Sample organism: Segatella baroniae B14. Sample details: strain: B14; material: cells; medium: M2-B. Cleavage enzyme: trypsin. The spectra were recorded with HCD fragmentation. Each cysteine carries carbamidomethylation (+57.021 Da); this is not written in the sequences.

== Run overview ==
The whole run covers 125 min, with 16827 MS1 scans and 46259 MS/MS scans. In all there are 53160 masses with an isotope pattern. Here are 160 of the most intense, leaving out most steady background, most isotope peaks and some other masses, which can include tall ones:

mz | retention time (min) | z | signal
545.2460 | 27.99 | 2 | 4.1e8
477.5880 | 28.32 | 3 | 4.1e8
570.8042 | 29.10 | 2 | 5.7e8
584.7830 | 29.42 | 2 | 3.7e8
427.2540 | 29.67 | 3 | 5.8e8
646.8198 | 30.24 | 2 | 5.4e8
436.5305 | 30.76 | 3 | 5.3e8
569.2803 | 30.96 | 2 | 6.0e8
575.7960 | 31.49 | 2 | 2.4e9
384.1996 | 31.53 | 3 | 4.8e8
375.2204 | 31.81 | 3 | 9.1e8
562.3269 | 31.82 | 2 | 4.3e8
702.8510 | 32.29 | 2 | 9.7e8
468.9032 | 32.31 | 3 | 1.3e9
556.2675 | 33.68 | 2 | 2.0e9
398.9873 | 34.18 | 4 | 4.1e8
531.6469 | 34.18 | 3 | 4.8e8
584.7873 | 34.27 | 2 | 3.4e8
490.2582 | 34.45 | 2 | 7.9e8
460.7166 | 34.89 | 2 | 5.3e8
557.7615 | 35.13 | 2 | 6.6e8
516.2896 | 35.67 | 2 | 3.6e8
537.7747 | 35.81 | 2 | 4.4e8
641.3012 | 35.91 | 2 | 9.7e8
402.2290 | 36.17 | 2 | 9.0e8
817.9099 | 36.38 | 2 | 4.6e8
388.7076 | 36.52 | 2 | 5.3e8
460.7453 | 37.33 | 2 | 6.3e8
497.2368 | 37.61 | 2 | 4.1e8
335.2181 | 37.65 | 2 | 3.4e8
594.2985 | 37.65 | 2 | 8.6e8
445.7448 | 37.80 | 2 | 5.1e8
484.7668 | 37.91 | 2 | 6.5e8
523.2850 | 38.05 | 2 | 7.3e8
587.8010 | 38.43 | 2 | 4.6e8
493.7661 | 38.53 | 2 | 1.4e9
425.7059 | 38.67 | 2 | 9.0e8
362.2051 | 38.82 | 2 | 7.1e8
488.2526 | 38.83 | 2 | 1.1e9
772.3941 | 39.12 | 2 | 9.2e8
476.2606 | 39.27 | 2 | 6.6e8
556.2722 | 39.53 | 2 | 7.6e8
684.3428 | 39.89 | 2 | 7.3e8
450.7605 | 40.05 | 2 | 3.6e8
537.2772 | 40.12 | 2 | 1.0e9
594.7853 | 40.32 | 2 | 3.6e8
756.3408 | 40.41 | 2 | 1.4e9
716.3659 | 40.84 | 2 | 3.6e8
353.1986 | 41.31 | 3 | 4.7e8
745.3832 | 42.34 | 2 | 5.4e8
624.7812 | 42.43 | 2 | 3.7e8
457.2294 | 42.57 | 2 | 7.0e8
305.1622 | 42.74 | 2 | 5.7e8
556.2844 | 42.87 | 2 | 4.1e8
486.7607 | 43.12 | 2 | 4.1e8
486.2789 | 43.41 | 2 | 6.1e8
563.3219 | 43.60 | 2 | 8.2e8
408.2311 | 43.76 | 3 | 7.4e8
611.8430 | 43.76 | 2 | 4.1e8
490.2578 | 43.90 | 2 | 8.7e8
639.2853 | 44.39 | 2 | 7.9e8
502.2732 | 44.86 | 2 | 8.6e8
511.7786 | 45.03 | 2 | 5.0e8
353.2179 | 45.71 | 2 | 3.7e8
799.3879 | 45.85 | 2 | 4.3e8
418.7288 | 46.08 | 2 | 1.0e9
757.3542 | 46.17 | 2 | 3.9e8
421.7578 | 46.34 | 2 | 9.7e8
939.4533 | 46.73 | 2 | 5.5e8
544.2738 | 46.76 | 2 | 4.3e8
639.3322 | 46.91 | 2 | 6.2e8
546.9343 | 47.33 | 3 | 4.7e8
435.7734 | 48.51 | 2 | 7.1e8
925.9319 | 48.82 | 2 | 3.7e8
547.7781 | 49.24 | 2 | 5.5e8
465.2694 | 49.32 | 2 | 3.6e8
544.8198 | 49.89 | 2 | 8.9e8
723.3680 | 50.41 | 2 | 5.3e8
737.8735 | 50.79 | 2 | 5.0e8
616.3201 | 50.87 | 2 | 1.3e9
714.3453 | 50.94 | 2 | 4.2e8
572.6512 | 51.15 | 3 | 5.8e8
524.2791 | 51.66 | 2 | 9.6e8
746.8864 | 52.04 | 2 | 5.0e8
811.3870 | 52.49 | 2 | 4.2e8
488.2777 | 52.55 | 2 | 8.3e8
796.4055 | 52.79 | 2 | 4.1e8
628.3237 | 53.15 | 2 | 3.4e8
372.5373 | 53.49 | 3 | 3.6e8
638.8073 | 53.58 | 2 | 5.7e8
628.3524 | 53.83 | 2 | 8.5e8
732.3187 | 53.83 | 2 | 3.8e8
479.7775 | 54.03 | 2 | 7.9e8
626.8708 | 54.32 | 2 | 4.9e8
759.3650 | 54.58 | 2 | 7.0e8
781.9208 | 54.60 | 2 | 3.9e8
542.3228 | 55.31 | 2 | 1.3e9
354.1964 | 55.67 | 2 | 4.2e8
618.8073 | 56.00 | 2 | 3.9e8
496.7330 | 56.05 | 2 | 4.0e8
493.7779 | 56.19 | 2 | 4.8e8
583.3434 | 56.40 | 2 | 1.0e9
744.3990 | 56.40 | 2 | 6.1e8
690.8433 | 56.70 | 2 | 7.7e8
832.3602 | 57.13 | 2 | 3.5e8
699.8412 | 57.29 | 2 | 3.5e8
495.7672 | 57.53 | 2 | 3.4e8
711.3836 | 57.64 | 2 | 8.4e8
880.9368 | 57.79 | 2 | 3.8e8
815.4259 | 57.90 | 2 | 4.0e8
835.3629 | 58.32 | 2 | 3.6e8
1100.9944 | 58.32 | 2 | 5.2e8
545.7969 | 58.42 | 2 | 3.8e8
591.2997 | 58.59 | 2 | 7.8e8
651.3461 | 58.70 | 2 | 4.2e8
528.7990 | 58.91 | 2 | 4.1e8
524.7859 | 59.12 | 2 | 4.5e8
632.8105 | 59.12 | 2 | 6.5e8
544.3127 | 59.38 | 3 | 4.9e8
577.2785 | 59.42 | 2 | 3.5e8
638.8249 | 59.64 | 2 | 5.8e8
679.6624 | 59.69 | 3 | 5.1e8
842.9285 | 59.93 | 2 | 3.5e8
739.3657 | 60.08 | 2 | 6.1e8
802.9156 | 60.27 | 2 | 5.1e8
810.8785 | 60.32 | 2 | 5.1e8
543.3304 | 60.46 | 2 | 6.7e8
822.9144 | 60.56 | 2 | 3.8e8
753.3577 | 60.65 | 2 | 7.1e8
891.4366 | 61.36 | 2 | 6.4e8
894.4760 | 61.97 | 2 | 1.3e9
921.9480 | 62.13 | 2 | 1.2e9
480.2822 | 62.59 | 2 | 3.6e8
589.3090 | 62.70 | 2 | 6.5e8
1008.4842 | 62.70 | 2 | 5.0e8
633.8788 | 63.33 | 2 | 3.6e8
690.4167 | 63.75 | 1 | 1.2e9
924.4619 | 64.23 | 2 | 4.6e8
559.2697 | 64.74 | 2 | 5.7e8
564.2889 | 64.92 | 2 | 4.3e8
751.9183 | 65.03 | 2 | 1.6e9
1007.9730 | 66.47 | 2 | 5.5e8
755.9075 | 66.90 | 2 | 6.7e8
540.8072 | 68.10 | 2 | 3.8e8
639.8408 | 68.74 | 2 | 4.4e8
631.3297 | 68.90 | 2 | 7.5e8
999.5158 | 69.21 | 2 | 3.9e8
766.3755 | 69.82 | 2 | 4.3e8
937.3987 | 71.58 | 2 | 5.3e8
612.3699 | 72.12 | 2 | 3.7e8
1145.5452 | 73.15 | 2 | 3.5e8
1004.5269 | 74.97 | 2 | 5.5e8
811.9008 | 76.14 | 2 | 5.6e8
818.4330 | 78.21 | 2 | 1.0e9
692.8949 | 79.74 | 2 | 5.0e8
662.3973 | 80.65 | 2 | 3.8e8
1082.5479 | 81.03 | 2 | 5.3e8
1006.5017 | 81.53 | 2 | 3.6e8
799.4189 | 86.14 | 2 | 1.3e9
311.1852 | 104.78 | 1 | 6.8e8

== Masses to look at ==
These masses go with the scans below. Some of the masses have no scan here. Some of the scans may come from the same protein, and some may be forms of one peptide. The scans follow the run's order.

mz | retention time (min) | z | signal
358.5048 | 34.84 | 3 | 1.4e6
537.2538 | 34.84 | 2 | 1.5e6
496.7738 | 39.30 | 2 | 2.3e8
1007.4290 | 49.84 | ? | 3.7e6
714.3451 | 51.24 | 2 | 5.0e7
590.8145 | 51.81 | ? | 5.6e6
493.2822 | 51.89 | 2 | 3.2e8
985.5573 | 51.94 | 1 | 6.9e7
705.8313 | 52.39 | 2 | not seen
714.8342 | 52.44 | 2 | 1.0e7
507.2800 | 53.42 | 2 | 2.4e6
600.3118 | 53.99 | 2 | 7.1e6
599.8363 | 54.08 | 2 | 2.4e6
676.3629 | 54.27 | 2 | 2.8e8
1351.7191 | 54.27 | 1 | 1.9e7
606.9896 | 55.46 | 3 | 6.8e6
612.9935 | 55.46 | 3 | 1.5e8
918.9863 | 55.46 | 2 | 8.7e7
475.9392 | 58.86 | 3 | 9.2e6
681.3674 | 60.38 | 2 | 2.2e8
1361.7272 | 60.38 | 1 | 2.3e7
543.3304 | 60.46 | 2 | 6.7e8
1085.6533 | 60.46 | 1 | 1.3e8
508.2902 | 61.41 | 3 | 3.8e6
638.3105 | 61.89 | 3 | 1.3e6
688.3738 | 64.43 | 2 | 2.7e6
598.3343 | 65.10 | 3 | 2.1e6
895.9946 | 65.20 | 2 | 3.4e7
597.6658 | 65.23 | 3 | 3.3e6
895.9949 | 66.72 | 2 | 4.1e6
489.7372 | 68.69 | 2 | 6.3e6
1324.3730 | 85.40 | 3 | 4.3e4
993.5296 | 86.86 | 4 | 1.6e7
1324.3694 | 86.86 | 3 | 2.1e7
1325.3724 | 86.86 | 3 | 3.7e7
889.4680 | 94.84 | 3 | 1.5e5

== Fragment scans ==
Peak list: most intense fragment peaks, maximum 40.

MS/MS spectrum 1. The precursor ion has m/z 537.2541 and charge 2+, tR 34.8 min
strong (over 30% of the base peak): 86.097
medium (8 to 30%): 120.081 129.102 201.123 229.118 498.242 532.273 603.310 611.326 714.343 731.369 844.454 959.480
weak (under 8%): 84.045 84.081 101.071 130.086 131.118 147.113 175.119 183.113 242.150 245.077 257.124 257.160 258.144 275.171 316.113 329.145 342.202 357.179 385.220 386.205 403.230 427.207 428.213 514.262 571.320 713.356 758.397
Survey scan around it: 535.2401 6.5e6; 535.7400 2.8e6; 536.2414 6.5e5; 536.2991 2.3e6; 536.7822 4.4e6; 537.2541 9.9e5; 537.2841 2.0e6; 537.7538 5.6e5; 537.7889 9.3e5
Sequence: EDAFIAHDR (very strong, 99%)
Protein: Putative polygalacturonase (PBR_0366, D8DY17, Segatella baroniae)
Peaks accounted for:
84.045 → immonium E-H2O
86.097 → immonium L/I
120.081 → immonium F
175.119 → y1
245.077 → b2
316.113 → b3
427.207 → y3
498.242 → y4
611.326 → y5
758.397 → y6
Further peaks fit a co-eluting peptide: IDIQAEQQK (2+), giving y1 147.113, b2 229.118, y2 275.171, b3 342.202, y3 403.230, y4 532.273, y5 603.310, y6 731.369, y7 844.454, y8 959.480

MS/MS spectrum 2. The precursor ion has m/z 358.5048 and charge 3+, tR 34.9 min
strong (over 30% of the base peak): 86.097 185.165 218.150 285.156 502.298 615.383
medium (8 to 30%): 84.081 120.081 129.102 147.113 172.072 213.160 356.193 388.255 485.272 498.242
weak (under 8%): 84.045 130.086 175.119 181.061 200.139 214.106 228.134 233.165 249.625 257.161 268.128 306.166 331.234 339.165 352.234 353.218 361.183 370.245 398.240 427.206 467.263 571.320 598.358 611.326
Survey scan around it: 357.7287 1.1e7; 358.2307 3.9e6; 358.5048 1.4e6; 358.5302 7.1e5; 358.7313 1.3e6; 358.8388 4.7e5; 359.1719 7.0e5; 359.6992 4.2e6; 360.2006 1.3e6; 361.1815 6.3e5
Same neutral mass as scan 1, in a different charge state and at about the same time. The peaks in common include scan 1's y1, y3, y4 and y5.
Sequence: EDAFIAHDR (strong, 95%)
Protein: Putative polygalacturonase (PBR_0366, D8DY17, Segatella baroniae)
Peaks accounted for:
84.045 → immonium E-H2O
86.097 → immonium L/I
120.081 → immonium F
175.119 → y1
214.106 → y3 2+
249.625 → y4 2+
306.166 → y5 2+
427.206 → y3
498.242 → y4
611.326 → y5
Further peaks fit a co-eluting peptide: VLNGIAK (2+), giving y1 147.113, b2 213.160, y2 218.150, y3 331.234, y4 388.255, y5 502.298, y6 615.383

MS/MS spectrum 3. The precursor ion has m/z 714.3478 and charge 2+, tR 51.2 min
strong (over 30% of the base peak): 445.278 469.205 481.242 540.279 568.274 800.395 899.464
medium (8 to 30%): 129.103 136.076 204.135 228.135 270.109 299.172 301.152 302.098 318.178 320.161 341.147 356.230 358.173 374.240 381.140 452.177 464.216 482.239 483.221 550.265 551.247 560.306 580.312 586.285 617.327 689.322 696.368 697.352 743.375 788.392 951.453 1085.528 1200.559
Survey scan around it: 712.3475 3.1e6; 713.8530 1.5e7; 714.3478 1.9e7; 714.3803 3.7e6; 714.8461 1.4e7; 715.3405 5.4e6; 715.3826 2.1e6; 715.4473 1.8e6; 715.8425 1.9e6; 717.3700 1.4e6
Sequence: GGINGEVGYVYNGK via the M+1 peak (strong, 90%)
Protein: Putative L-asparaginase (PBR_1713, D8DV97, Segatella baroniae)
Peaks accounted for:
129.103 → y1-H2O
136.076 → immonium Y
204.135 → y2
228.135 → b3
301.152 → y3-NH3
318.178 → y3
320.161 → internal VGY
464.216 → y4-NH3
481.242 → y4
580.312 → y5
743.375 → y6
800.395 → y7
899.464 → y8
1085.528 → y10

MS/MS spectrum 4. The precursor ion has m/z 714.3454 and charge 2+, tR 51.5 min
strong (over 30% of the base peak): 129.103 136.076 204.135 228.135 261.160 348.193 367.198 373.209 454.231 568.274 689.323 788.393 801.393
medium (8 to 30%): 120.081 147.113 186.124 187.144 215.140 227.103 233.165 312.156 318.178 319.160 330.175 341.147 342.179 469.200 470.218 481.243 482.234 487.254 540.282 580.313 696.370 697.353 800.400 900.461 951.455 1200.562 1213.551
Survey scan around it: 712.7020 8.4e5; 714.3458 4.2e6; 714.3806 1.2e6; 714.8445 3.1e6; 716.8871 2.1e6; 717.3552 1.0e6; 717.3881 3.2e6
Sequence: LTDFYVGQENNK (very strong, 99%)
Protein: Putative polygalacturonase (PBR_0366, D8DY17, Segatella baroniae)
Peaks accounted for:
120.081 → immonium F
129.103 → y1-H2O
136.076 → immonium Y
147.113 → y1
187.144 → a2
215.140 → b2
261.160 → y2
312.156 → b3-H2O
689.323 → y6
788.393 → y7
951.455 → y8
1213.551 → y10

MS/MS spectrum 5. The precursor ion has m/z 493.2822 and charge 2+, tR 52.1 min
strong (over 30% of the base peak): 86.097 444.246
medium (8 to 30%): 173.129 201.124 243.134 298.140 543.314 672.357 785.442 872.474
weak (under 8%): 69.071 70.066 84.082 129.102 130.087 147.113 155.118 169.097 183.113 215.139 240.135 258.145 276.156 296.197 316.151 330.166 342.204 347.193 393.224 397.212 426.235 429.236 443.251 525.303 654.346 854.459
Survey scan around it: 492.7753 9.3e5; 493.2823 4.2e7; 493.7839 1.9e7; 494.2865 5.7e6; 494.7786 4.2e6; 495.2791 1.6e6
Sequence: ISIEVPAEK (very strong, 99%)
Protein: Putative polygalacturonase (PBR_0366, D8DY17, Segatella baroniae)
Peaks accounted for:
70.066 → immonium P
84.082 → immonium K-NH3
86.097 → immonium L/I
129.102 → y1-H2O
130.087 → y1-NH3
147.113 → y1
169.097 → internal PA
173.129 → a2
183.113 → b2-H2O
201.124 → b2
215.139 → internal IE-CO
243.134 → internal IE
258.145 → y2-H2O
276.156 → y2
296.197 → b3-H2O
298.140 → internal PAE
330.166 → y3-NH3
342.204 → internal IEV
347.193 → y3
393.224 → y7 2+
397.212 → internal EVPA
426.235 → y4-H2O
429.236 → internal SIEV
443.251 → b4
444.246 → y4
525.303 → y5-H2O
543.314 → y5
654.346 → y6-H2O
672.357 → y6
785.442 → y7
854.459 → y8-H2O
872.474 → y8

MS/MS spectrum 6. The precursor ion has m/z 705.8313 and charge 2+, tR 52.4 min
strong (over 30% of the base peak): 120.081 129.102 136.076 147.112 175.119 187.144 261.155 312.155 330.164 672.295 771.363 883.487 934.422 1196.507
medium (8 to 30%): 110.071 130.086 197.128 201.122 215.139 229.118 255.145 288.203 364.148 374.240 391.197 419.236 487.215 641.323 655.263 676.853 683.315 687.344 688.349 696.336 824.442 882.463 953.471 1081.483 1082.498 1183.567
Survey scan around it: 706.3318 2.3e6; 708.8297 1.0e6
Against scan 4, the neutral mass is about 17.03 Da lighter. Shared peaks include scan 4's b2, y1 and y2. Moved by the same mass: that scan's y6 to 672.295, y7 to 771.363, y8 to 934.422, y10 to 1196.507.
Sequence: LTDFYVGQEN(-nh3)NK (weak, 60%) / LTDFYVGQENN(-nh3)K (very weak, 10%)
Localization is not certain.
Protein: Putative polygalacturonase (PBR_0366, D8DY17, Segatella baroniae), if the peptide is right
Peaks accounted for (first sequence):
120.081 → immonium F
129.102 → y1-H2O
130.086 → y1-NH3
136.076 → immonium Y
147.112 → y1
187.144 → a2
197.128 → b2-H2O
215.139 → b2
261.155 → y2
312.155 → b3-H2O
330.164 → b3
364.148 → internal TDF
487.215 → y4
655.263 → y6-NH3
672.295 → y6
771.363 → y7
934.422 → y8
1081.483 → y9
1196.507 → y10

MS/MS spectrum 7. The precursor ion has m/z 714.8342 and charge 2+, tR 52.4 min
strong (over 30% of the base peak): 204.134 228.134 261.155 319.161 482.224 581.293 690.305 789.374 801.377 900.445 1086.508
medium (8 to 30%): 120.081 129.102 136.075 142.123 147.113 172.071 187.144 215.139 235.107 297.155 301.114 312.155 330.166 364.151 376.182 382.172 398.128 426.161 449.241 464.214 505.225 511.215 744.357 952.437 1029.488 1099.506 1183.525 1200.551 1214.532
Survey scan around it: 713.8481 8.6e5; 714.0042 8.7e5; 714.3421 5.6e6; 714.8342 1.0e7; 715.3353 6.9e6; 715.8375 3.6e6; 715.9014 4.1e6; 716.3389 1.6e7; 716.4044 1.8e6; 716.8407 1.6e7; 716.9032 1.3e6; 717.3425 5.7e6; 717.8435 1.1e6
Against scan 4, the neutral mass is about 0.98 Da heavier. Shared peaks include that scan's b2, y1 and y2. Shifted by that mass: scan 4's y6 to 690.305, y7 to 789.374, y8 to 952.437, y10 to 1214.532.
Sequence: LTDFYVGQEN(deam)NK (strong, 95%)
Protein: Putative polygalacturonase (PBR_0366, D8DY17, Segatella baroniae)
Peaks accounted for:
120.081 → immonium F
129.102 → y1-H2O
136.075 → immonium Y
147.113 → y1
187.144 → a2
215.139 → b2
261.155 → y2
312.155 → b3-H2O
330.166 → b3
364.151 → internal TDF
376.182 → y3
505.225 → y4
690.305 → y6
789.374 → y7
952.437 → y8
1099.506 → y9
1214.532 → y10

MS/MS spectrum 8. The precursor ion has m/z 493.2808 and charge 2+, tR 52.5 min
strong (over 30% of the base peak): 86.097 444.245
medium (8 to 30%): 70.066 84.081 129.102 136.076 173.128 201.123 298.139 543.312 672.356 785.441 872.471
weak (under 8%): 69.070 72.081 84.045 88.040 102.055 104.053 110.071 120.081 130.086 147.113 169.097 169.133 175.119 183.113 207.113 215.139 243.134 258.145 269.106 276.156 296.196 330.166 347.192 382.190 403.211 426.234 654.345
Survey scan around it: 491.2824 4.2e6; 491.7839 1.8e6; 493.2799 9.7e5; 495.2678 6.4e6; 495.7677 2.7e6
Same precursor as scan 5 and at about the same time. Shared peaks include that scan's y1, y2, y3, y4, y5, y6, y7 and y8.
Sequence: ISIEVPAEK (very strong, 99%)
Protein: Putative polygalacturonase (PBR_0366, D8DY17, Segatella baroniae)
Peaks accounted for:
70.066 → immonium P
72.081 → immonium V
84.045 → immonium E-H2O
84.081 → immonium K-NH3
86.097 → immonium L/I
102.055 → immonium E
129.102 → y1-H2O
130.086 → y1-NH3
147.113 → y1
169.097 → internal PA
173.128 → a2
183.113 → b2-H2O
201.123 → b2
215.139 → internal IE-CO
243.134 → internal IE
258.145 → y2-H2O
276.156 → y2
296.196 → b3-H2O
298.139 → internal PAE
330.166 → y3-NH3
347.192 → y3
426.234 → y4-H2O
444.245 → y4
543.312 → y5
654.345 → y6-H2O
672.356 → y6
785.441 → y7
872.471 → y8

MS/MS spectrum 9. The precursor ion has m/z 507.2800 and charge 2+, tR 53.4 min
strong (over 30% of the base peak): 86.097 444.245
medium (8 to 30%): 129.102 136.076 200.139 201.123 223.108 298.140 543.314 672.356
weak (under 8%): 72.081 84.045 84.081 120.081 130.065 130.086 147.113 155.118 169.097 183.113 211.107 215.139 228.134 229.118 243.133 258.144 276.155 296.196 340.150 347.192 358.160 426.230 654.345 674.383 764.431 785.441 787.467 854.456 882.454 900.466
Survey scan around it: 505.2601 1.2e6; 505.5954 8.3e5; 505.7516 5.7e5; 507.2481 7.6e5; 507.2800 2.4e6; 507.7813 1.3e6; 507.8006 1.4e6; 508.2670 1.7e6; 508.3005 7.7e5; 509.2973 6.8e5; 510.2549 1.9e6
Compared with scan 5, this peptide measures about 28.00 Da heavier. Recurring here: scan 5's y1, y2, y3, y4, y5, y6 and y7. Moved by the same mass: that scan's b2 to 229.118, y8 to 900.466.
Sequence: IS(fo)IEVPAEK (strong, 85%)
Protein: Putative polygalacturonase (PBR_0366, D8DY17, Segatella baroniae)
Peaks accounted for:
72.081 → immonium V
84.045 → immonium E-H2O
84.081 → immonium K-NH3
86.097 → immonium L/I
129.102 → y1-H2O
130.086 → y1-NH3
147.113 → y1
169.097 → internal PA
201.123 → a2
211.107 → b2-H2O
215.139 → internal IE-CO
229.118 → b2
243.133 → internal IE
258.144 → y2-H2O
276.155 → y2
298.140 → internal PAE
340.150 → internal S(fo)IE-H2O
347.192 → y3
358.160 → internal S(fo)IE
426.230 → y4-H2O
444.245 → y4
543.314 → y5
654.345 → y6-H2O
672.356 → y6
785.441 → y7
882.454 → y8-H2O
900.466 → y8

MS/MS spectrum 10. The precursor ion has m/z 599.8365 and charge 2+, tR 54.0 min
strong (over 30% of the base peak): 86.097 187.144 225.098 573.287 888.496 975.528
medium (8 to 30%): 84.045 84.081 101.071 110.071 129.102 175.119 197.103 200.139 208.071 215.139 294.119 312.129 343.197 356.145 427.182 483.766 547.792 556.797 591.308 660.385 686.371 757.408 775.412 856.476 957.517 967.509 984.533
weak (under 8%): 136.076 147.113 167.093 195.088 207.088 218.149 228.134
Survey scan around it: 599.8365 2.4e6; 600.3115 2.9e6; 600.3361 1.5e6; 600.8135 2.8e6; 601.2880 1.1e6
Sequence: TIQVAIPEEAK (very strong, 99%)
Protein: Putative polygalacturonase (PBR_0366, D8DY17, Segatella baroniae)
Peaks accounted for:
84.045 → immonium E-H2O
84.081 → immonium K-NH3
86.097 → immonium L/I
101.071 → immonium Q
129.102 → y1-H2O
147.113 → y1
187.144 → a2
200.139 → y2-H2O
215.139 → b2
218.149 → y2
343.197 → b3
356.145 → internal PEE
427.182 → internal PEEA
483.766 → y9-H2O 2+
573.287 → y5
686.371 → y6
757.408 → y7
856.476 → y8
967.509 → y9-NH3
984.533 → y9

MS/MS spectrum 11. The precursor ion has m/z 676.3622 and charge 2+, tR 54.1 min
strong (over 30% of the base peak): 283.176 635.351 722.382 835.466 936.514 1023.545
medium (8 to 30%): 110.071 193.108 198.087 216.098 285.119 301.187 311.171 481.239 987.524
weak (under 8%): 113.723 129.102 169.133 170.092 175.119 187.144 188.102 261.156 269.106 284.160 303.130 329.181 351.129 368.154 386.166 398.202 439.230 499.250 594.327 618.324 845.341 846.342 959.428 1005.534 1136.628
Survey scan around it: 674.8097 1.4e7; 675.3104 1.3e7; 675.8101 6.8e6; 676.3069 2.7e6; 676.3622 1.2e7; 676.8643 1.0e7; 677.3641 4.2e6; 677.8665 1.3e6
Sequence: GGTISTISPVTYR (very strong, 99%)
Protein: Putative polygalacturonase (PBR_0366, D8DY17, Segatella baroniae)
Peaks accounted for:
175.119 → y1
188.102 → a3
198.087 → b3-H2O
216.098 → b3
284.160 → internal SPV
301.187 → a4
311.171 → b4-H2O
329.181 → b4
398.202 → b5-H2O
439.230 → y3
499.250 → b6-H2O
618.324 → y5-NH3
635.351 → y5
722.382 → y6
835.466 → y7
936.514 → y8
1005.534 → y9-H2O
1023.545 → y9
1136.628 → y10

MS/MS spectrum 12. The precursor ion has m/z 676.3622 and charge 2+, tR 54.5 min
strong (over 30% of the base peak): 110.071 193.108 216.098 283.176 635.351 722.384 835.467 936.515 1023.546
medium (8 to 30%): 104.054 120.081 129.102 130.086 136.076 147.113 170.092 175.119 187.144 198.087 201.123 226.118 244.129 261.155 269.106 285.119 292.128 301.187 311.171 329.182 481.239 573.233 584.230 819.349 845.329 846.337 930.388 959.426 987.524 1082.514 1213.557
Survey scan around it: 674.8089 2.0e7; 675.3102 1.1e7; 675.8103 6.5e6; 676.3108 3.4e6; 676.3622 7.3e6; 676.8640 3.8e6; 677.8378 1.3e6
Same precursor as scan 11 and at about the same time. Shared peaks include that scan's b3, b4, y1, y5, y6, y7, y8 and y9.
Sequence: GGTISTISPVTYR (very strong, 99%)
Protein: Putative polygalacturonase (PBR_0366, D8DY17, Segatella baroniae)
Peaks accounted for:
136.076 → immonium Y
175.119 → y1
198.087 → b3-H2O
201.123 → internal IS
216.098 → b3
301.187 → a4
311.171 → b4-H2O
329.182 → b4
635.351 → y5
722.384 → y6
835.467 → y7
936.515 → y8
1023.546 → y9

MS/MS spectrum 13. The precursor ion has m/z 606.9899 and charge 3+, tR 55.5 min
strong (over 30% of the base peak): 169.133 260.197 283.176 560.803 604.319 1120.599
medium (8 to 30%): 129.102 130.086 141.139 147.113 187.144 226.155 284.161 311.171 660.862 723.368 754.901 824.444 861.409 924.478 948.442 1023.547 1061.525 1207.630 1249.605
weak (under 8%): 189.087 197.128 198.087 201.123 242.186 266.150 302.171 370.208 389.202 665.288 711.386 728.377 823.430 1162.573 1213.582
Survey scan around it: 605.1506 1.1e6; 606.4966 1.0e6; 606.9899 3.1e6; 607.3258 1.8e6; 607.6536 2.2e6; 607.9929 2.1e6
Sequence: GGT(-h2o)ISTISPVTYREDIK (strong, 85%)
Protein: Putative polygalacturonase (PBR_0366, D8DY17, Segatella baroniae)
Peaks accounted for:
129.102 → y1-H2O
130.086 → y1-NH3
147.113 → y1
169.133 → internal T(-h2o)I-CO
189.087 → internal ST
197.128 → internal T(-h2o)I
198.087 → b3
201.123 → internal IS
242.186 → y2-H2O
260.197 → y2
266.150 → internal T(-h2o)IS-H2O
283.176 → a4
284.161 → internal T(-h2o)IS
302.171 → internal IST
311.171 → b4
389.202 → internal STIS
560.803 → y9 2+
604.319 → y10 2+
660.862 → y11 2+
711.386 → y12 2+
754.901 → y13 2+
823.430 → y6
924.478 → y7
1023.547 → y8
1120.599 → y9
1207.630 → y10

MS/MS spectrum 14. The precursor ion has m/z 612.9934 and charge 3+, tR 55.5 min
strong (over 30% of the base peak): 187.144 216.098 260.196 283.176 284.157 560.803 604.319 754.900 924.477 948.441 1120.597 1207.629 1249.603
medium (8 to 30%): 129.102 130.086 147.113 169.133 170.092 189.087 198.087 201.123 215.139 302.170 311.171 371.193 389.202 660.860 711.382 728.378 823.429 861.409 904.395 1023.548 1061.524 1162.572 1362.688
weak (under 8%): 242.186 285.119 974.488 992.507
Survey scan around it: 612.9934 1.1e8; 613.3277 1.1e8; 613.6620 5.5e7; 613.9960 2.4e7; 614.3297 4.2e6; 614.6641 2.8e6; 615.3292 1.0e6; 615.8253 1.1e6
Relative to scan 13, the neutral mass is about 18.01 Da heavier. Recurring here: scan 13's y8, y9, y9 2+, y10, y10 2+, y11 2+, y12 2+ and y13 2+. Shifted by that mass: that scan's b3 to 216.098.
Sequence: GGTISTISPVTYREDIK (very strong, 99%)
Protein: Putative polygalacturonase (PBR_0366, D8DY17, Segatella baroniae)
Peaks accounted for:
129.102 → y1-H2O
130.086 → y1-NH3
147.113 → y1
187.144 → internal TI-CO
189.087 → internal ST
198.087 → b3-H2O
201.123 → internal IS
215.139 → internal TI
216.098 → b3
242.186 → y2-H2O
260.196 → y2
302.170 → internal TIS
311.171 → b4-H2O
389.202 → internal STIS
560.803 → y9 2+
604.319 → y10 2+
660.860 → y11 2+
711.382 → y12 2+
754.900 → y13 2+
823.429 → y6
924.477 → y7
1023.548 → y8
1120.597 → y9
1207.629 → y10

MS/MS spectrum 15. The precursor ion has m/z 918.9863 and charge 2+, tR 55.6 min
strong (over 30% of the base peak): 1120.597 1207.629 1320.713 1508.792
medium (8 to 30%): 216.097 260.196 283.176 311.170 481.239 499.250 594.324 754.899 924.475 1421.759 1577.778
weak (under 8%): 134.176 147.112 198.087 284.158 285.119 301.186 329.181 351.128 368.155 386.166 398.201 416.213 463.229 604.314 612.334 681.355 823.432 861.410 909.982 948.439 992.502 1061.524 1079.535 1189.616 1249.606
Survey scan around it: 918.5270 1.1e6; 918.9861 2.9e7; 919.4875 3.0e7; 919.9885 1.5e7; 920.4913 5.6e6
The same neutral mass as scan 14, in a different charge state and at about the same time. Shared peaks include scan 14's y1, y2, y6, y7, y9, y10, y10 2+ and y13 2+.
Sequence: GGTISTISPVTYREDIK (very strong, 99%)
Protein: Putative polygalacturonase (PBR_0366, D8DY17, Segatella baroniae)
Peaks accounted for:
147.112 → y1
198.087 → b3-H2O
216.097 → b3
260.196 → y2
284.158 → internal SPV
301.186 → a4
311.170 → b4-H2O
329.181 → b4
398.201 → b5-H2O
416.213 → b5
499.250 → b6-H2O
604.314 → y10 2+
612.334 → b7-H2O
754.899 → y13 2+
823.432 → y6
909.982 → parent-H2O 2+
924.475 → y7
1120.597 → y9
1189.616 → y10-H2O
1207.629 → y10
1320.713 → y11
1421.759 → y12
1508.792 → y13
1577.778 → b15

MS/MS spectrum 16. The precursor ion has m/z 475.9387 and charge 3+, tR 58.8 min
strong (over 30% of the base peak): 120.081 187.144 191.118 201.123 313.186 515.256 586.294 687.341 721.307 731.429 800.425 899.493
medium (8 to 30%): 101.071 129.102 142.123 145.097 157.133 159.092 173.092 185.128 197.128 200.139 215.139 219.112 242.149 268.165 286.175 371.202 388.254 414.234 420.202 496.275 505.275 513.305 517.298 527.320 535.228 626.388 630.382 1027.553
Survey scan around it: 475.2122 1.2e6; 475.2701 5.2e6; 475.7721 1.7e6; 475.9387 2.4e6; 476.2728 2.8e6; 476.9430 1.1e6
Sequence: ITAIQVLTAGSHSK (very strong, 99%)
Protein: Putative polygalacturonase (PBR_0366, D8DY17, Segatella baroniae)
Peaks accounted for:
101.071 → immonium Q
129.102 → y1-H2O
145.097 → internal TA-CO
157.133 → internal AI-CO
173.092 → internal TA
185.128 → internal AI
187.144 → a2
197.128 → b2-H2O
215.139 → b2
242.149 → internal IQ
268.165 → b3-H2O
286.175 → b3
313.186 → internal AIQ
371.202 → y3
414.234 → internal TAIQ
505.275 → y10-H2O 2+
515.256 → y5
527.320 → b5
586.294 → y6
626.388 → b6
687.341 → y7
800.425 → y8
899.493 → y9
1027.553 → y10

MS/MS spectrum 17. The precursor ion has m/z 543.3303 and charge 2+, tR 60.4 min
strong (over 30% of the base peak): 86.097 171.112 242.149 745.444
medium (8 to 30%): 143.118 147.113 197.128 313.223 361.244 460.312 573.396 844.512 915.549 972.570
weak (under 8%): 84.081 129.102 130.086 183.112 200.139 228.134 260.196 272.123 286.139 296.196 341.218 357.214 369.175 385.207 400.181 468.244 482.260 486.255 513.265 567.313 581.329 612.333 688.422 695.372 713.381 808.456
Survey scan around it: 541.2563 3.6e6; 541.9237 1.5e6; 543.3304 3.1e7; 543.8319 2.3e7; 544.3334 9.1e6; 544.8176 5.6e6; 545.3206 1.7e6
Sequence: IGAVGDIVTIK (very strong, 99%)
Protein: Putative polygalacturonase (PBR_0366, D8DY17, Segatella baroniae)
Peaks accounted for:
84.081 → immonium K-NH3
86.097 → immonium L/I
129.102 → y1-H2O
130.086 → y1-NH3
143.118 → a2
147.113 → y1
171.112 → b2
228.134 → internal GAV
242.149 → b3
260.196 → y2
272.123 → internal VGD
286.139 → internal GDI
313.223 → a4
341.218 → b4
361.244 → y3
385.207 → internal VGDI
460.312 → y4
513.265 → b6
573.396 → y5
688.422 → y6
745.444 → y7
808.456 → b9-H2O
844.512 → y8
915.549 → y9
972.570 → y10

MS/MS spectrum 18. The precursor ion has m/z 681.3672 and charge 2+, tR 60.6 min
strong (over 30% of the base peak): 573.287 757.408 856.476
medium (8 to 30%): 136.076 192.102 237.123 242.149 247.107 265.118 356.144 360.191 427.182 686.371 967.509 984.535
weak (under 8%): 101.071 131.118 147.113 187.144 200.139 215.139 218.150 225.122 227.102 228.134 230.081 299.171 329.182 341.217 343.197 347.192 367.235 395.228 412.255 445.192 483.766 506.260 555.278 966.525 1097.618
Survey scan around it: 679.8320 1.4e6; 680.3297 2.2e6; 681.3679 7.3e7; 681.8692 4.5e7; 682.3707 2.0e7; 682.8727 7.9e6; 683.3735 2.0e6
Compared with scan 10, this peptide measures about 163.06 Da heavier. The peaks in common include scan 10's y1, y2, y5, y6, y7, y8 and y9. Moved by the same mass: scan 10's b3 to 506.260 (b4 here).
Sequence: YTIQVAIPEEAK (very strong, 99%)
Protein: Putative polygalacturonase (PBR_0366, D8DY17, Segatella baroniae)
Peaks accounted for:
101.071 → immonium Q
136.076 → immonium Y
147.113 → y1
187.144 → internal TI-CO
200.139 → y2-H2O
215.139 → internal TI
218.150 → y2
227.102 → internal PE
228.134 → internal QV
237.123 → a2
242.149 → internal IQ
247.107 → b2-H2O
265.118 → b2
299.171 → internal QVA
329.182 → y3-H2O
341.217 → internal IQV
343.197 → internal TIQ
347.192 → y3
356.144 → internal PEE
360.191 → b3-H2O
412.255 → internal IQVA
427.182 → internal PEEA
483.766 → y9-H2O 2+
506.260 → b4
555.278 → y5-H2O
573.287 → y5
686.371 → y6
757.408 → y7
856.476 → y8
966.525 → y9-H2O
967.509 → y9-NH3
984.535 → y9
1097.618 → y10

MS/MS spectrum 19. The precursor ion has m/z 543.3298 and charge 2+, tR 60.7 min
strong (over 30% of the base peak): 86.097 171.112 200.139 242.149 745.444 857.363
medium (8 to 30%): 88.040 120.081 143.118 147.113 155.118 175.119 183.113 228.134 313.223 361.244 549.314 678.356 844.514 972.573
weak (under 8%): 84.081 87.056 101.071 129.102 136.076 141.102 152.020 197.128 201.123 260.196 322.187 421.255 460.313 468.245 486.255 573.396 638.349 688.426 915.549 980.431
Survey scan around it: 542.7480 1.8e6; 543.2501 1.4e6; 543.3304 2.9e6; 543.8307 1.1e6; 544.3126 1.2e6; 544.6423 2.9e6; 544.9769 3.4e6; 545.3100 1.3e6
Same precursor as scan 17 and at about the same time. Shared peaks include scan 17's y3, y4, y5, y6, y7, y8, y9 and y10.
Sequence: IGAVGDIVTIK (very strong, 99%)
Protein: Putative polygalacturonase (PBR_0366, D8DY17, Segatella baroniae)
Peaks accounted for:
84.081 → immonium K-NH3
86.097 → immonium L/I
88.040 → immonium D
129.102 → y1-H2O
143.118 → a2
147.113 → y1
171.112 → b2
183.113 → internal VT-H2O
201.123 → internal VT
228.134 → internal GAV
242.149 → b3
260.196 → y2
361.244 → y3
460.313 → y4
573.396 → y5
688.426 → y6
745.444 → y7
844.514 → y8
915.549 → y9
972.573 → y10

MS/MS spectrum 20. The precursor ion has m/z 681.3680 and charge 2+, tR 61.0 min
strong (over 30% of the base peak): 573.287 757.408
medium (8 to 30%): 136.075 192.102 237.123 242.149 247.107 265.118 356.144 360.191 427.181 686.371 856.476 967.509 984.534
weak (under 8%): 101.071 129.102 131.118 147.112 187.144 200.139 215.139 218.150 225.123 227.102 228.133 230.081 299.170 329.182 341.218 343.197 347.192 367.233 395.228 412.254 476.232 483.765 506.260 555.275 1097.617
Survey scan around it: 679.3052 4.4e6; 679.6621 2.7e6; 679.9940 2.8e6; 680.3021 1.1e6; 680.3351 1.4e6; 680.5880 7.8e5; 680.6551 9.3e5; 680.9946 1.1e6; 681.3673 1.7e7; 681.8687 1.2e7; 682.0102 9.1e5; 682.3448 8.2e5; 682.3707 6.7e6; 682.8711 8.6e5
Same precursor as scan 18 and at about the same time. Shared peaks include scan 18's y2, y3, y5, y6, y7, y8, y9 and y10.
Sequence: YTIQVAIPEEAK (very strong, 99%)
Protein: Putative polygalacturonase (PBR_0366, D8DY17, Segatella baroniae)
Peaks accounted for:
101.071 → immonium Q
129.102 → y1-H2O
136.075 → immonium Y
147.112 → y1
187.144 → internal TI-CO
200.139 → y2-H2O
215.139 → internal TI
218.150 → y2
227.102 → internal PE
228.133 → internal QV
237.123 → a2
242.149 → internal IQ
247.107 → b2-H2O
265.118 → b2
299.170 → internal QVA
329.182 → y3-H2O
341.218 → internal IQV
343.197 → internal TIQ
347.192 → y3
356.144 → internal PEE
360.191 → b3-H2O
412.254 → internal IQVA
427.181 → internal PEEA
476.232 → y4
483.765 → y9-H2O 2+
506.260 → b4
555.275 → y5-H2O
573.287 → y5
686.371 → y6
757.408 → y7
856.476 → y8
967.509 → y9-NH3
984.534 → y9
1097.617 → y10

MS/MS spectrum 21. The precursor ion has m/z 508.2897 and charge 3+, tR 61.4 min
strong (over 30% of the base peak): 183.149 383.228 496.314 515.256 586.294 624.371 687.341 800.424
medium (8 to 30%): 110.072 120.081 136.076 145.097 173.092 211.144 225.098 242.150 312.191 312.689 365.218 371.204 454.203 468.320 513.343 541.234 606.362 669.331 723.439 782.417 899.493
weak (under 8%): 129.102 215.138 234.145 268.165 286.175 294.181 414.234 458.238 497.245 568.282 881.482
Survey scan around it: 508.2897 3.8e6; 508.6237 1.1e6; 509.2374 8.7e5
Compared with scan 16, the neutral mass is about 97.05 Da heavier. Recurring here: scan 16's y3, y5, y6, y7, y8 and y9. Shifted by that mass: that scan's b2 to 312.191 (b3 here), b3 to 383.228 (b4 here), b5 to 624.371 (b6 here), b6 to 723.439 (b7 here).
Sequence: PITAIQVLTAGSHSK (very strong, 99%)
Protein: Putative polygalacturonase (PBR_0366, D8DY17, Segatella baroniae)
Peaks accounted for:
110.072 → immonium H
129.102 → y1-H2O
145.097 → internal TA-CO
173.092 → internal TA
183.149 → a2
211.144 → b2
215.138 → internal IT
225.098 → internal SH
234.145 → y2
242.150 → internal IQ
268.165 → internal ITA-H2O
286.175 → internal ITA
294.181 → b3-H2O
312.191 → b3
365.218 → b4-H2O
371.204 → y3
383.228 → b4
414.234 → internal TAIQ
458.238 → y4
468.320 → a5
496.314 → b5
497.245 → y5-H2O
515.256 → y5
568.282 → y6-H2O
586.294 → y6
606.362 → b6-H2O
624.371 → b6
669.331 → y7-H2O
687.341 → y7
723.439 → b7
782.417 → y8-H2O
800.424 → y8
881.482 → y9-H2O
899.493 → y9

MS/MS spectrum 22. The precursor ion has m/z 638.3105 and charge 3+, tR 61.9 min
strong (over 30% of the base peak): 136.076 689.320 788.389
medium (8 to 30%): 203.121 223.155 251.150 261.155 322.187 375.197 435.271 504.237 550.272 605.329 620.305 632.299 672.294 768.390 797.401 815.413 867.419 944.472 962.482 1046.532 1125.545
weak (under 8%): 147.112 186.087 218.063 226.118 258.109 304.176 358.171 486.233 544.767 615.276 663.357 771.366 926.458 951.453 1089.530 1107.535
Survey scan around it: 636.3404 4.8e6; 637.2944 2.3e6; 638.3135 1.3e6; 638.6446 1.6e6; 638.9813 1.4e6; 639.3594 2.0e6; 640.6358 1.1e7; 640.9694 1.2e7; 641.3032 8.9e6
Against scan 4, the neutral mass is about 485.23 Da heavier. Recurring here: scan 4's y1, y2, y6, y7 and y8.
Sequence: EDIKLTDFYVGQENNK (strong, 90%)
Protein: Putative polygalacturonase (PBR_0366, D8DY17, Segatella baroniae)
Peaks accounted for:
136.076 → immonium Y
147.112 → y1
186.087 → internal GQ
258.109 → internal QE
261.155 → y2
358.171 → y3-NH3
375.197 → y3
486.233 → y4-H2O
504.237 → y4
615.276 → y5-NH3
632.299 → y5
672.294 → y6-NH3
689.320 → y6
771.366 → y7-NH3
788.389 → y7
797.401 → b7-H2O
815.413 → b7
944.472 → b8-H2O
951.453 → y8
962.482 → b8
1107.535 → b9-H2O
1125.545 → b9

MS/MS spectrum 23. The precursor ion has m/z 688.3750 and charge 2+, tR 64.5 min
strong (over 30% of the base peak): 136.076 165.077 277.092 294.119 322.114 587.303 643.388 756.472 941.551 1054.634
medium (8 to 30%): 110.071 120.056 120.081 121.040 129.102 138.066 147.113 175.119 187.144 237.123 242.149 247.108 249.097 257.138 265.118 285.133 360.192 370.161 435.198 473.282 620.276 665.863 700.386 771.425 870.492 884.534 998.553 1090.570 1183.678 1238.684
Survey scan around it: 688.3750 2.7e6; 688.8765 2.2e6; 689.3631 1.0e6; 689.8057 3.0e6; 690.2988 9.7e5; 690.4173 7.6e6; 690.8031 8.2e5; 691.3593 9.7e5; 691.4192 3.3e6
Sequence: YTIQVAIPE(me)EAK (weak, 45%) / YTIQVAIPEE(me)AK (weak, 45%)
Localization is not certain.
Protein: Putative polygalacturonase (PBR_0366, D8DY17, Segatella baroniae)
Peaks accounted for (first sequence):
129.102 → y1-H2O
136.076 → immonium Y
147.113 → y1
237.123 → a2
247.108 → b2-H2O
265.118 → b2
360.192 → b3-H2O
370.161 → internal PE(me)E
587.303 → y5
700.386 → y6
771.425 → y7
870.492 → y8
998.553 → y9

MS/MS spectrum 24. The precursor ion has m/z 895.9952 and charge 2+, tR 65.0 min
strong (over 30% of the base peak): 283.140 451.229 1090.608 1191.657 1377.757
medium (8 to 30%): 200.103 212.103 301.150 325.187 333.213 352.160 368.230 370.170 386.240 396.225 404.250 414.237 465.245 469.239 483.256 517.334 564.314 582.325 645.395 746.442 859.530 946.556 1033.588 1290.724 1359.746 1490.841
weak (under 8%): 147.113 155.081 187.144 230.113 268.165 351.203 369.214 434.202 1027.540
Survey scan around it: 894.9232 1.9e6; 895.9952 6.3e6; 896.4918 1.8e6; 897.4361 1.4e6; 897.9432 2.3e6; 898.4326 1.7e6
Sequence: AGATISVTGSSLTQIASVK (very strong, 99%)
Protein: Putative polygalacturonase (PBR_0366, D8DY17, Segatella baroniae)
Peaks accounted for:
147.113 → y1
200.103 → b3
212.103 → internal TQ-H2O
230.113 → internal TQ
283.140 → b4-H2O
301.150 → b4
333.213 → y3
386.240 → y4-H2O
396.225 → b5-H2O
404.250 → y4
414.237 → b5
483.256 → b6-H2O
517.334 → y5
582.325 → b7-H2O
645.395 → y6
746.442 → y7
859.530 → y8
946.556 → y9
1027.540 → b12-H2O
1033.588 → y10
1090.608 → y11
1191.657 → y12
1290.724 → y13
1359.746 → y14-H2O
1377.757 → y14
1490.841 → y15

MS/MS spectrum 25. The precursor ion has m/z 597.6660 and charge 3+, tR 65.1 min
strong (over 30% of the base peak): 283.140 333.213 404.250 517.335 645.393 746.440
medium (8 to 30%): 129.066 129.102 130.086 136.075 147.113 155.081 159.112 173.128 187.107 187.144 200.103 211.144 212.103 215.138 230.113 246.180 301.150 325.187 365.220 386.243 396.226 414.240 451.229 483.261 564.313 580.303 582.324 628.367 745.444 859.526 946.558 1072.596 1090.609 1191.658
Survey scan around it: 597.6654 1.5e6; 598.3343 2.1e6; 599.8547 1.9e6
Same neutral mass as scan 24, in a different charge state and at about the same time. Recurring here: scan 24's y4, y5, y6, y7, y8, y9, y11 and y12.
Sequence: AGATISVTGSSLTQIASVK (very strong, 99%)
Protein: Putative polygalacturonase (PBR_0366, D8DY17, Segatella baroniae)
Peaks accounted for:
129.066 → b2
129.102 → y1-H2O
130.086 → y1-NH3
147.113 → y1
159.112 → internal SV-CO
187.107 → internal SV
187.144 → internal TI-CO
200.103 → b3
212.103 → internal TQ-H2O
215.138 → internal TI
230.113 → internal TQ
246.180 → y2
283.140 → b4-H2O
301.150 → b4
333.213 → y3
386.243 → y4-H2O
396.226 → b5-H2O
404.250 → y4
483.261 → b6-H2O
517.335 → y5
582.324 → b7-H2O
628.367 → y6-NH3
645.393 → y6
746.440 → y7
859.526 → y8
946.558 → y9
1072.596 → y11-H2O
1090.609 → y11
1191.658 → y12

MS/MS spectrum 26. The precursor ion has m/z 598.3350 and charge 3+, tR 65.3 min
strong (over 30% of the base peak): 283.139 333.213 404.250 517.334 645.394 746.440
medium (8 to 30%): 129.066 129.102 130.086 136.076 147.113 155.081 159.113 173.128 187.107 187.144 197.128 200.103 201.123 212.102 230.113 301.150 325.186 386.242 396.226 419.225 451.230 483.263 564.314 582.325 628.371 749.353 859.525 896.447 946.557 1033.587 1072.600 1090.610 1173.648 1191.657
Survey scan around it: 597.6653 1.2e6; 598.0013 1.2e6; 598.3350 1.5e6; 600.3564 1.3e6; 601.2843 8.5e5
Sequence: AGATISVTGSSLTQIASVK via the M+2 peak (very strong, 99%)
Protein: Putative polygalacturonase (PBR_0366, D8DY17, Segatella baroniae)
Peaks accounted for:
129.066 → b2
129.102 → y1-H2O
130.086 → y1-NH3
147.113 → y1
159.113 → internal SV-CO
173.128 → internal IS-CO
187.107 → internal SV
200.103 → b3
201.123 → internal IS
212.102 → internal TQ-H2O
230.113 → internal TQ
283.139 → b4-H2O
301.150 → b4
333.213 → y3
386.242 → y4-H2O
396.226 → b5-H2O
404.250 → y4
517.334 → y5
582.325 → b7-H2O
628.371 → y6-NH3
645.394 → y6
746.440 → y7
859.525 → y8
946.557 → y9
1033.587 → y10
1072.600 → y11-H2O
1090.610 → y11
1173.648 → y12-H2O
1191.657 → y12

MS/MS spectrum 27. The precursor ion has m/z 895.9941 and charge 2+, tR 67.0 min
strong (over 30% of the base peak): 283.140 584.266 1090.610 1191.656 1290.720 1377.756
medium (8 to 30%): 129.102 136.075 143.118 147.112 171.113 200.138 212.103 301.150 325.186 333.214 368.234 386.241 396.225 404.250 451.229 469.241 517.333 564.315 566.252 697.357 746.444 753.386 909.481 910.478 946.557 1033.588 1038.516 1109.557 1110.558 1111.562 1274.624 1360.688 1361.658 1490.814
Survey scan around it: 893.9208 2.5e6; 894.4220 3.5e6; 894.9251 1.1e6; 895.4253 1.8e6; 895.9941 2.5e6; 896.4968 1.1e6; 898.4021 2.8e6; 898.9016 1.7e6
Same precursor as scan 24, but 2 min later. The peaks in common include scan 24's y5, y7, y9, y10, y11, y12, y13 and y14.
Sequence: AGATISVTGSSLTQIASVK (very strong, 99%)
Protein: Putative polygalacturonase (PBR_0366, D8DY17, Segatella baroniae)
Peaks accounted for:
129.102 → y1-H2O
147.112 → y1
283.140 → b4-H2O
301.150 → b4
333.214 → y3
386.241 → y4-H2O
396.225 → b5-H2O
404.250 → y4
517.333 → y5
746.444 → y7
946.557 → y9
1033.588 → y10
1090.610 → y11
1191.656 → y12
1290.720 → y13
1377.756 → y14

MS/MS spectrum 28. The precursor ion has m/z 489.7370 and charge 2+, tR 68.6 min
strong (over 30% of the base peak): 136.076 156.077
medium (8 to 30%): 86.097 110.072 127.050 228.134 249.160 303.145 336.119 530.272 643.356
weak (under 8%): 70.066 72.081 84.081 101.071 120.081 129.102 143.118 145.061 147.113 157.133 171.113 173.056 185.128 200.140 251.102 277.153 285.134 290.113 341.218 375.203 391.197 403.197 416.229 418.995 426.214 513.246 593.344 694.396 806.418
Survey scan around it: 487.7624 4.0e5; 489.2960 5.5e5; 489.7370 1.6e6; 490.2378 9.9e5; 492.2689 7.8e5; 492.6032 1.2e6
Sequence: GDYLNLFH (very strong, 99%)
Protein: Putative polygalacturonase (PBR_0366, D8DY17, Segatella baroniae)
Peaks accounted for:
86.097 → immonium L/I
110.072 → immonium H
120.081 → immonium F
136.076 → immonium Y
145.061 → a2
156.077 → y1
173.056 → b2
200.140 → internal LN-CO
228.134 → internal LN
249.160 → internal YL-CO
277.153 → internal YL
285.134 → y2-H2O
303.145 → y2
336.119 → b3
341.218 → internal LNL
375.203 → internal NLF
391.197 → internal YLN
416.229 → y3
513.246 → y4-NH3
530.272 → y4
643.356 → y5
806.418 → y6

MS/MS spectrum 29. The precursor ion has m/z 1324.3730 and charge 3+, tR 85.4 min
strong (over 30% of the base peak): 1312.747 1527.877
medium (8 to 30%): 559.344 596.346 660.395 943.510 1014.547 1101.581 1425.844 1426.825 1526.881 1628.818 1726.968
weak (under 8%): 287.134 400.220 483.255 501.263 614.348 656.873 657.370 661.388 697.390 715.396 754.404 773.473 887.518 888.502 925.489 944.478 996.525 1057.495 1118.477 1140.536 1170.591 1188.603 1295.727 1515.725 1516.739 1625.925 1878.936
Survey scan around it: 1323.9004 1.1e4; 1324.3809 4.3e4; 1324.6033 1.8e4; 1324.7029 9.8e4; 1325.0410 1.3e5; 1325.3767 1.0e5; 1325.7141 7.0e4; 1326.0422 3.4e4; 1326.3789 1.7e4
Sequence: TGQITLTDLASSPTEISTEDALTVTLPTVQNLTPTTLK (very strong, 99%)
Protein: Putative polygalacturonase (PBR_0366, D8DY17, Segatella baroniae)
Peaks accounted for:
287.134 → b3
400.220 → b4
483.255 → b5-H2O
501.263 → b5
559.344 → y5
596.346 → b6-H2O
614.348 → b6
656.873 → y12 2+
657.370 → y12 2+ iso1
660.395 → y6
697.390 → b7-H2O
715.396 → b7
773.473 → y7
887.518 → y8
925.489 → b9-H2O
943.510 → b9
996.525 → b10-H2O
1014.547 → b10
1101.581 → b11
1170.591 → b12-H2O
1188.603 → b12
1295.727 → y12-NH3
1312.747 → y12
1425.844 → y13
1515.725 → b15
1516.739 → b15 iso1
1526.881 → y14
1527.877 → y14 iso1
1625.925 → y15
1628.818 → b16
1726.968 → y16

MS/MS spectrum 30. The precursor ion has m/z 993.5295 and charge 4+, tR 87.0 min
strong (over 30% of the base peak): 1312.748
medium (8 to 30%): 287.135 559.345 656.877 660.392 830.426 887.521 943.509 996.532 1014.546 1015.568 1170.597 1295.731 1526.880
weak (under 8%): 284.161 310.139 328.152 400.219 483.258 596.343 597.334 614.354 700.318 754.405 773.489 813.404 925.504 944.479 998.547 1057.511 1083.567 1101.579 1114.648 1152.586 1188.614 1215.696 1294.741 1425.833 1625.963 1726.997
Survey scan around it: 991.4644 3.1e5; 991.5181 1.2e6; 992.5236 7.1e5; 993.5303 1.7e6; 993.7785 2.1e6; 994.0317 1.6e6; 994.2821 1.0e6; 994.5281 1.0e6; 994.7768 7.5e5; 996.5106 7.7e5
Same neutral mass as scan 29, at another charge, but 2 min later. Shared peaks include that scan's y5, y6, y8, y12, y12 2+, y13, y14 and y16.
Sequence: TGQITLTDLASSPTEISTEDALTVTLPTVQNLTPTTLK (very strong, 99%)
Protein: Putative polygalacturonase (PBR_0366, D8DY17, Segatella baroniae)
Peaks accounted for:
287.135 → b3
310.139 → internal PTE-H2O
328.152 → internal PTE
400.219 → b4
483.258 → b5-H2O
559.345 → y5
596.343 → b6-H2O
614.354 → b6
656.877 → y12 2+
660.392 → y6
813.404 → b8-NH3
830.426 → b8
887.521 → y8
925.504 → b9-H2O
943.509 → b9
996.532 → b10-H2O
998.547 → y9-NH3
1014.546 → b10
1083.567 → b11-H2O
1101.579 → b11
1114.648 → y10
1170.597 → b12-H2O
1188.614 → b12
1215.696 → y11
1294.741 → y12-H2O
1295.731 → y12-NH3
1312.748 → y12
1425.833 → y13
1526.880 → y14
1726.997 → y16

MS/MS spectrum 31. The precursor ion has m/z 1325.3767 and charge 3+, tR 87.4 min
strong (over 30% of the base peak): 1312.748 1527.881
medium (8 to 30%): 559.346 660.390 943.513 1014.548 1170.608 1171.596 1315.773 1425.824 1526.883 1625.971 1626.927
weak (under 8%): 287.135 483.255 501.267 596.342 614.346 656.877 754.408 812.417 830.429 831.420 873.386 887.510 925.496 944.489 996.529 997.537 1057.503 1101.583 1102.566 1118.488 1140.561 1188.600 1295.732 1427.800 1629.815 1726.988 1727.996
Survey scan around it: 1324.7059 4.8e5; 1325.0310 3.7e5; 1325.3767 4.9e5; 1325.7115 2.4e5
Sequence: TGQITLTDLASSPTEISTEDALTVTLPTVQNLTPTTLK via the M+3 peak (strong, 90%)
Protein: Putative polygalacturonase (PBR_0366, D8DY17, Segatella baroniae)
Peaks accounted for:
287.135 → b3
483.255 → b5-H2O
501.267 → b5
559.346 → y5
596.342 → b6-H2O
614.346 → b6
656.877 → y12 2+
660.390 → y6
812.417 → b8-H2O
830.429 → b8
887.510 → y8
925.496 → b9-H2O
943.513 → b9
996.529 → b10-H2O
997.537 → b10-NH3
1014.548 → b10
1101.583 → b11
1170.608 → b12-H2O
1171.596 → b12-NH3
1188.600 → b12
1295.732 → y12-NH3
1312.748 → y12
1425.824 → y13
1526.883 → y14
1527.881 → y14 iso1
1625.971 → y15
1726.988 → y16
1727.996 → y16 iso1

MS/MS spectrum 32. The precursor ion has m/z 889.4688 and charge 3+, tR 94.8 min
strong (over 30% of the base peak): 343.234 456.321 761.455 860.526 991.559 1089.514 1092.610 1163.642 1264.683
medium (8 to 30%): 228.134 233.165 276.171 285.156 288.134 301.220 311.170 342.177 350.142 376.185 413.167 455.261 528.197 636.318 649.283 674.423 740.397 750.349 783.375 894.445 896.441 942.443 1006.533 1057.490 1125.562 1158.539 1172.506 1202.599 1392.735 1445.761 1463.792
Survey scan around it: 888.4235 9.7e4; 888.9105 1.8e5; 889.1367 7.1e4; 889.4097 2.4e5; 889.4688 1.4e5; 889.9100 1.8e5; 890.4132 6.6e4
Sequence: LNGAVVADSDFIAQTATMVSFALPVK via the M+1 peak (very strong, 99%)
Protein: Putative polygalacturonase (PBR_0366, D8DY17, Segatella baroniae)
Peaks accounted for:
228.134 → b2
285.156 → b3
342.177 → internal NGAV
343.234 → y3
376.185 → internal DFI
455.261 → b5
456.321 → y4
674.423 → y6
740.397 → b8
761.455 → y7
860.526 → y8
942.443 → b10
991.559 → y9
1089.514 → b11
1092.610 → y10
1163.642 → y11
1202.599 → b12
1264.683 → y12
1392.735 → y13
1445.761 → y14-H2O
1463.792 → y14

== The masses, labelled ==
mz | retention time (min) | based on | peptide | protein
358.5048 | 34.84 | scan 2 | EDAFIAHDR | Putative polygalacturonase (D8DY17)
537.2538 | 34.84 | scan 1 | EDAFIAHDR | Putative polygalacturonase (D8DY17)
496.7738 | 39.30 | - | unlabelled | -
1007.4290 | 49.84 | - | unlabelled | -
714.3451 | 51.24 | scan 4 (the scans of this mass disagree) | LTDFYVGQENNK | Putative polygalacturonase (D8DY17)
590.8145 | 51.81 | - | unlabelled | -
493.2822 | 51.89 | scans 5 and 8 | ISIEVPAEK | Putative polygalacturonase (D8DY17)
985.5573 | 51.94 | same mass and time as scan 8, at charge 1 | ISIEVPAEK | Putative polygalacturonase (D8DY17)
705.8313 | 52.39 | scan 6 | LTDFYVGQEN(-nh3)NK (uncertain) | Putative polygalacturonase (D8DY17), if the peptide is right
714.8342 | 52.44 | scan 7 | LTDFYVGQEN(deam)NK | Putative polygalacturonase (D8DY17)
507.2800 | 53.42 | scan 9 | IS(fo)IEVPAEK | Putative polygalacturonase (D8DY17)
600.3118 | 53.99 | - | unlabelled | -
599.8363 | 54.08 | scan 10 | TIQVAIPEEAK | Putative polygalacturonase (D8DY17)
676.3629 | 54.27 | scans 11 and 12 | GGTISTISPVTYR | Putative polygalacturonase (D8DY17)
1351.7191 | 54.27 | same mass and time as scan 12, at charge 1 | GGTISTISPVTYR | Putative polygalacturonase (D8DY17)
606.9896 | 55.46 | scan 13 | GGT(-h2o)ISTISPVTYREDIK | Putative polygalacturonase (D8DY17)
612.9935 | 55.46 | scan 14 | GGTISTISPVTYREDIK | Putative polygalacturonase (D8DY17)
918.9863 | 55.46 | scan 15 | GGTISTISPVTYREDIK | Putative polygalacturonase (D8DY17)
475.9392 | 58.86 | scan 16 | ITAIQVLTAGSHSK | Putative polygalacturonase (D8DY17)
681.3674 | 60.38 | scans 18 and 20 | YTIQVAIPEEAK | Putative polygalacturonase (D8DY17)
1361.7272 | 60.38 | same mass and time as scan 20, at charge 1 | YTIQVAIPEEAK | Putative polygalacturonase (D8DY17)
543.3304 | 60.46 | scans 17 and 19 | IGAVGDIVTIK | Putative polygalacturonase (D8DY17)
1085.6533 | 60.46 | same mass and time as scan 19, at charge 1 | IGAVGDIVTIK | Putative polygalacturonase (D8DY17)
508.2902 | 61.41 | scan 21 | PITAIQVLTAGSHSK | Putative polygalacturonase (D8DY17)
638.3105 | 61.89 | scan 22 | EDIKLTDFYVGQENNK | Putative polygalacturonase (D8DY17)
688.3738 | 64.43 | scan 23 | YTIQVAIPE(me)EAK (site uncertain) | Putative polygalacturonase (D8DY17)
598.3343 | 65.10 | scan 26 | AGATISVTGSSLTQIASVK via the M+2 peak | Putative polygalacturonase (D8DY17)
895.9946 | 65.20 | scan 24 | AGATISVTGSSLTQIASVK | Putative polygalacturonase (D8DY17)
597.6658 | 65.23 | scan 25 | AGATISVTGSSLTQIASVK | Putative polygalacturonase (D8DY17)
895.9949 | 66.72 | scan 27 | AGATISVTGSSLTQIASVK | Putative polygalacturonase (D8DY17)
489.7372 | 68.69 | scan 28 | GDYLNLFH | Putative polygalacturonase (D8DY17)
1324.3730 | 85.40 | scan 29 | TGQITLTDLASSPTEISTEDALTVTLPTVQNLTPTTLK | Putative polygalacturonase (D8DY17)
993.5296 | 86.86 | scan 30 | TGQITLTDLASSPTEISTEDALTVTLPTVQNLTPTTLK | Putative polygalacturonase (D8DY17)
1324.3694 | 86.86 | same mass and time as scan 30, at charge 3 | TGQITLTDLASSPTEISTEDALTVTLPTVQNLTPTTLK | Putative polygalacturonase (D8DY17)
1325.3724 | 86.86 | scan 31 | TGQITLTDLASSPTEISTEDALTVTLPTVQNLTPTTLK via the M+3 peak | Putative polygalacturonase (D8DY17)
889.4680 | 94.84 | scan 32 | LNGAVVADSDFIAQTATMVSFALPVK via the M+1 peak | Putative polygalacturonase (D8DY17)

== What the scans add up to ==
- Scans 1, 2, 4, 5, 7, 8, 9, 10, 11, 12, 13, 14, 15, 16, 17, 18, 19, 20, 21, 22, 23, 24, 25, 26, 27, 28, 29, 30, 31 and 32: 15 peptides of Putative polygalacturonase (PBR_0366, D8DY17, Segatella baroniae). These scans cover residues 74-97, 110-157 and 169-272 of its 654 residues. Scan 6 may belong here too.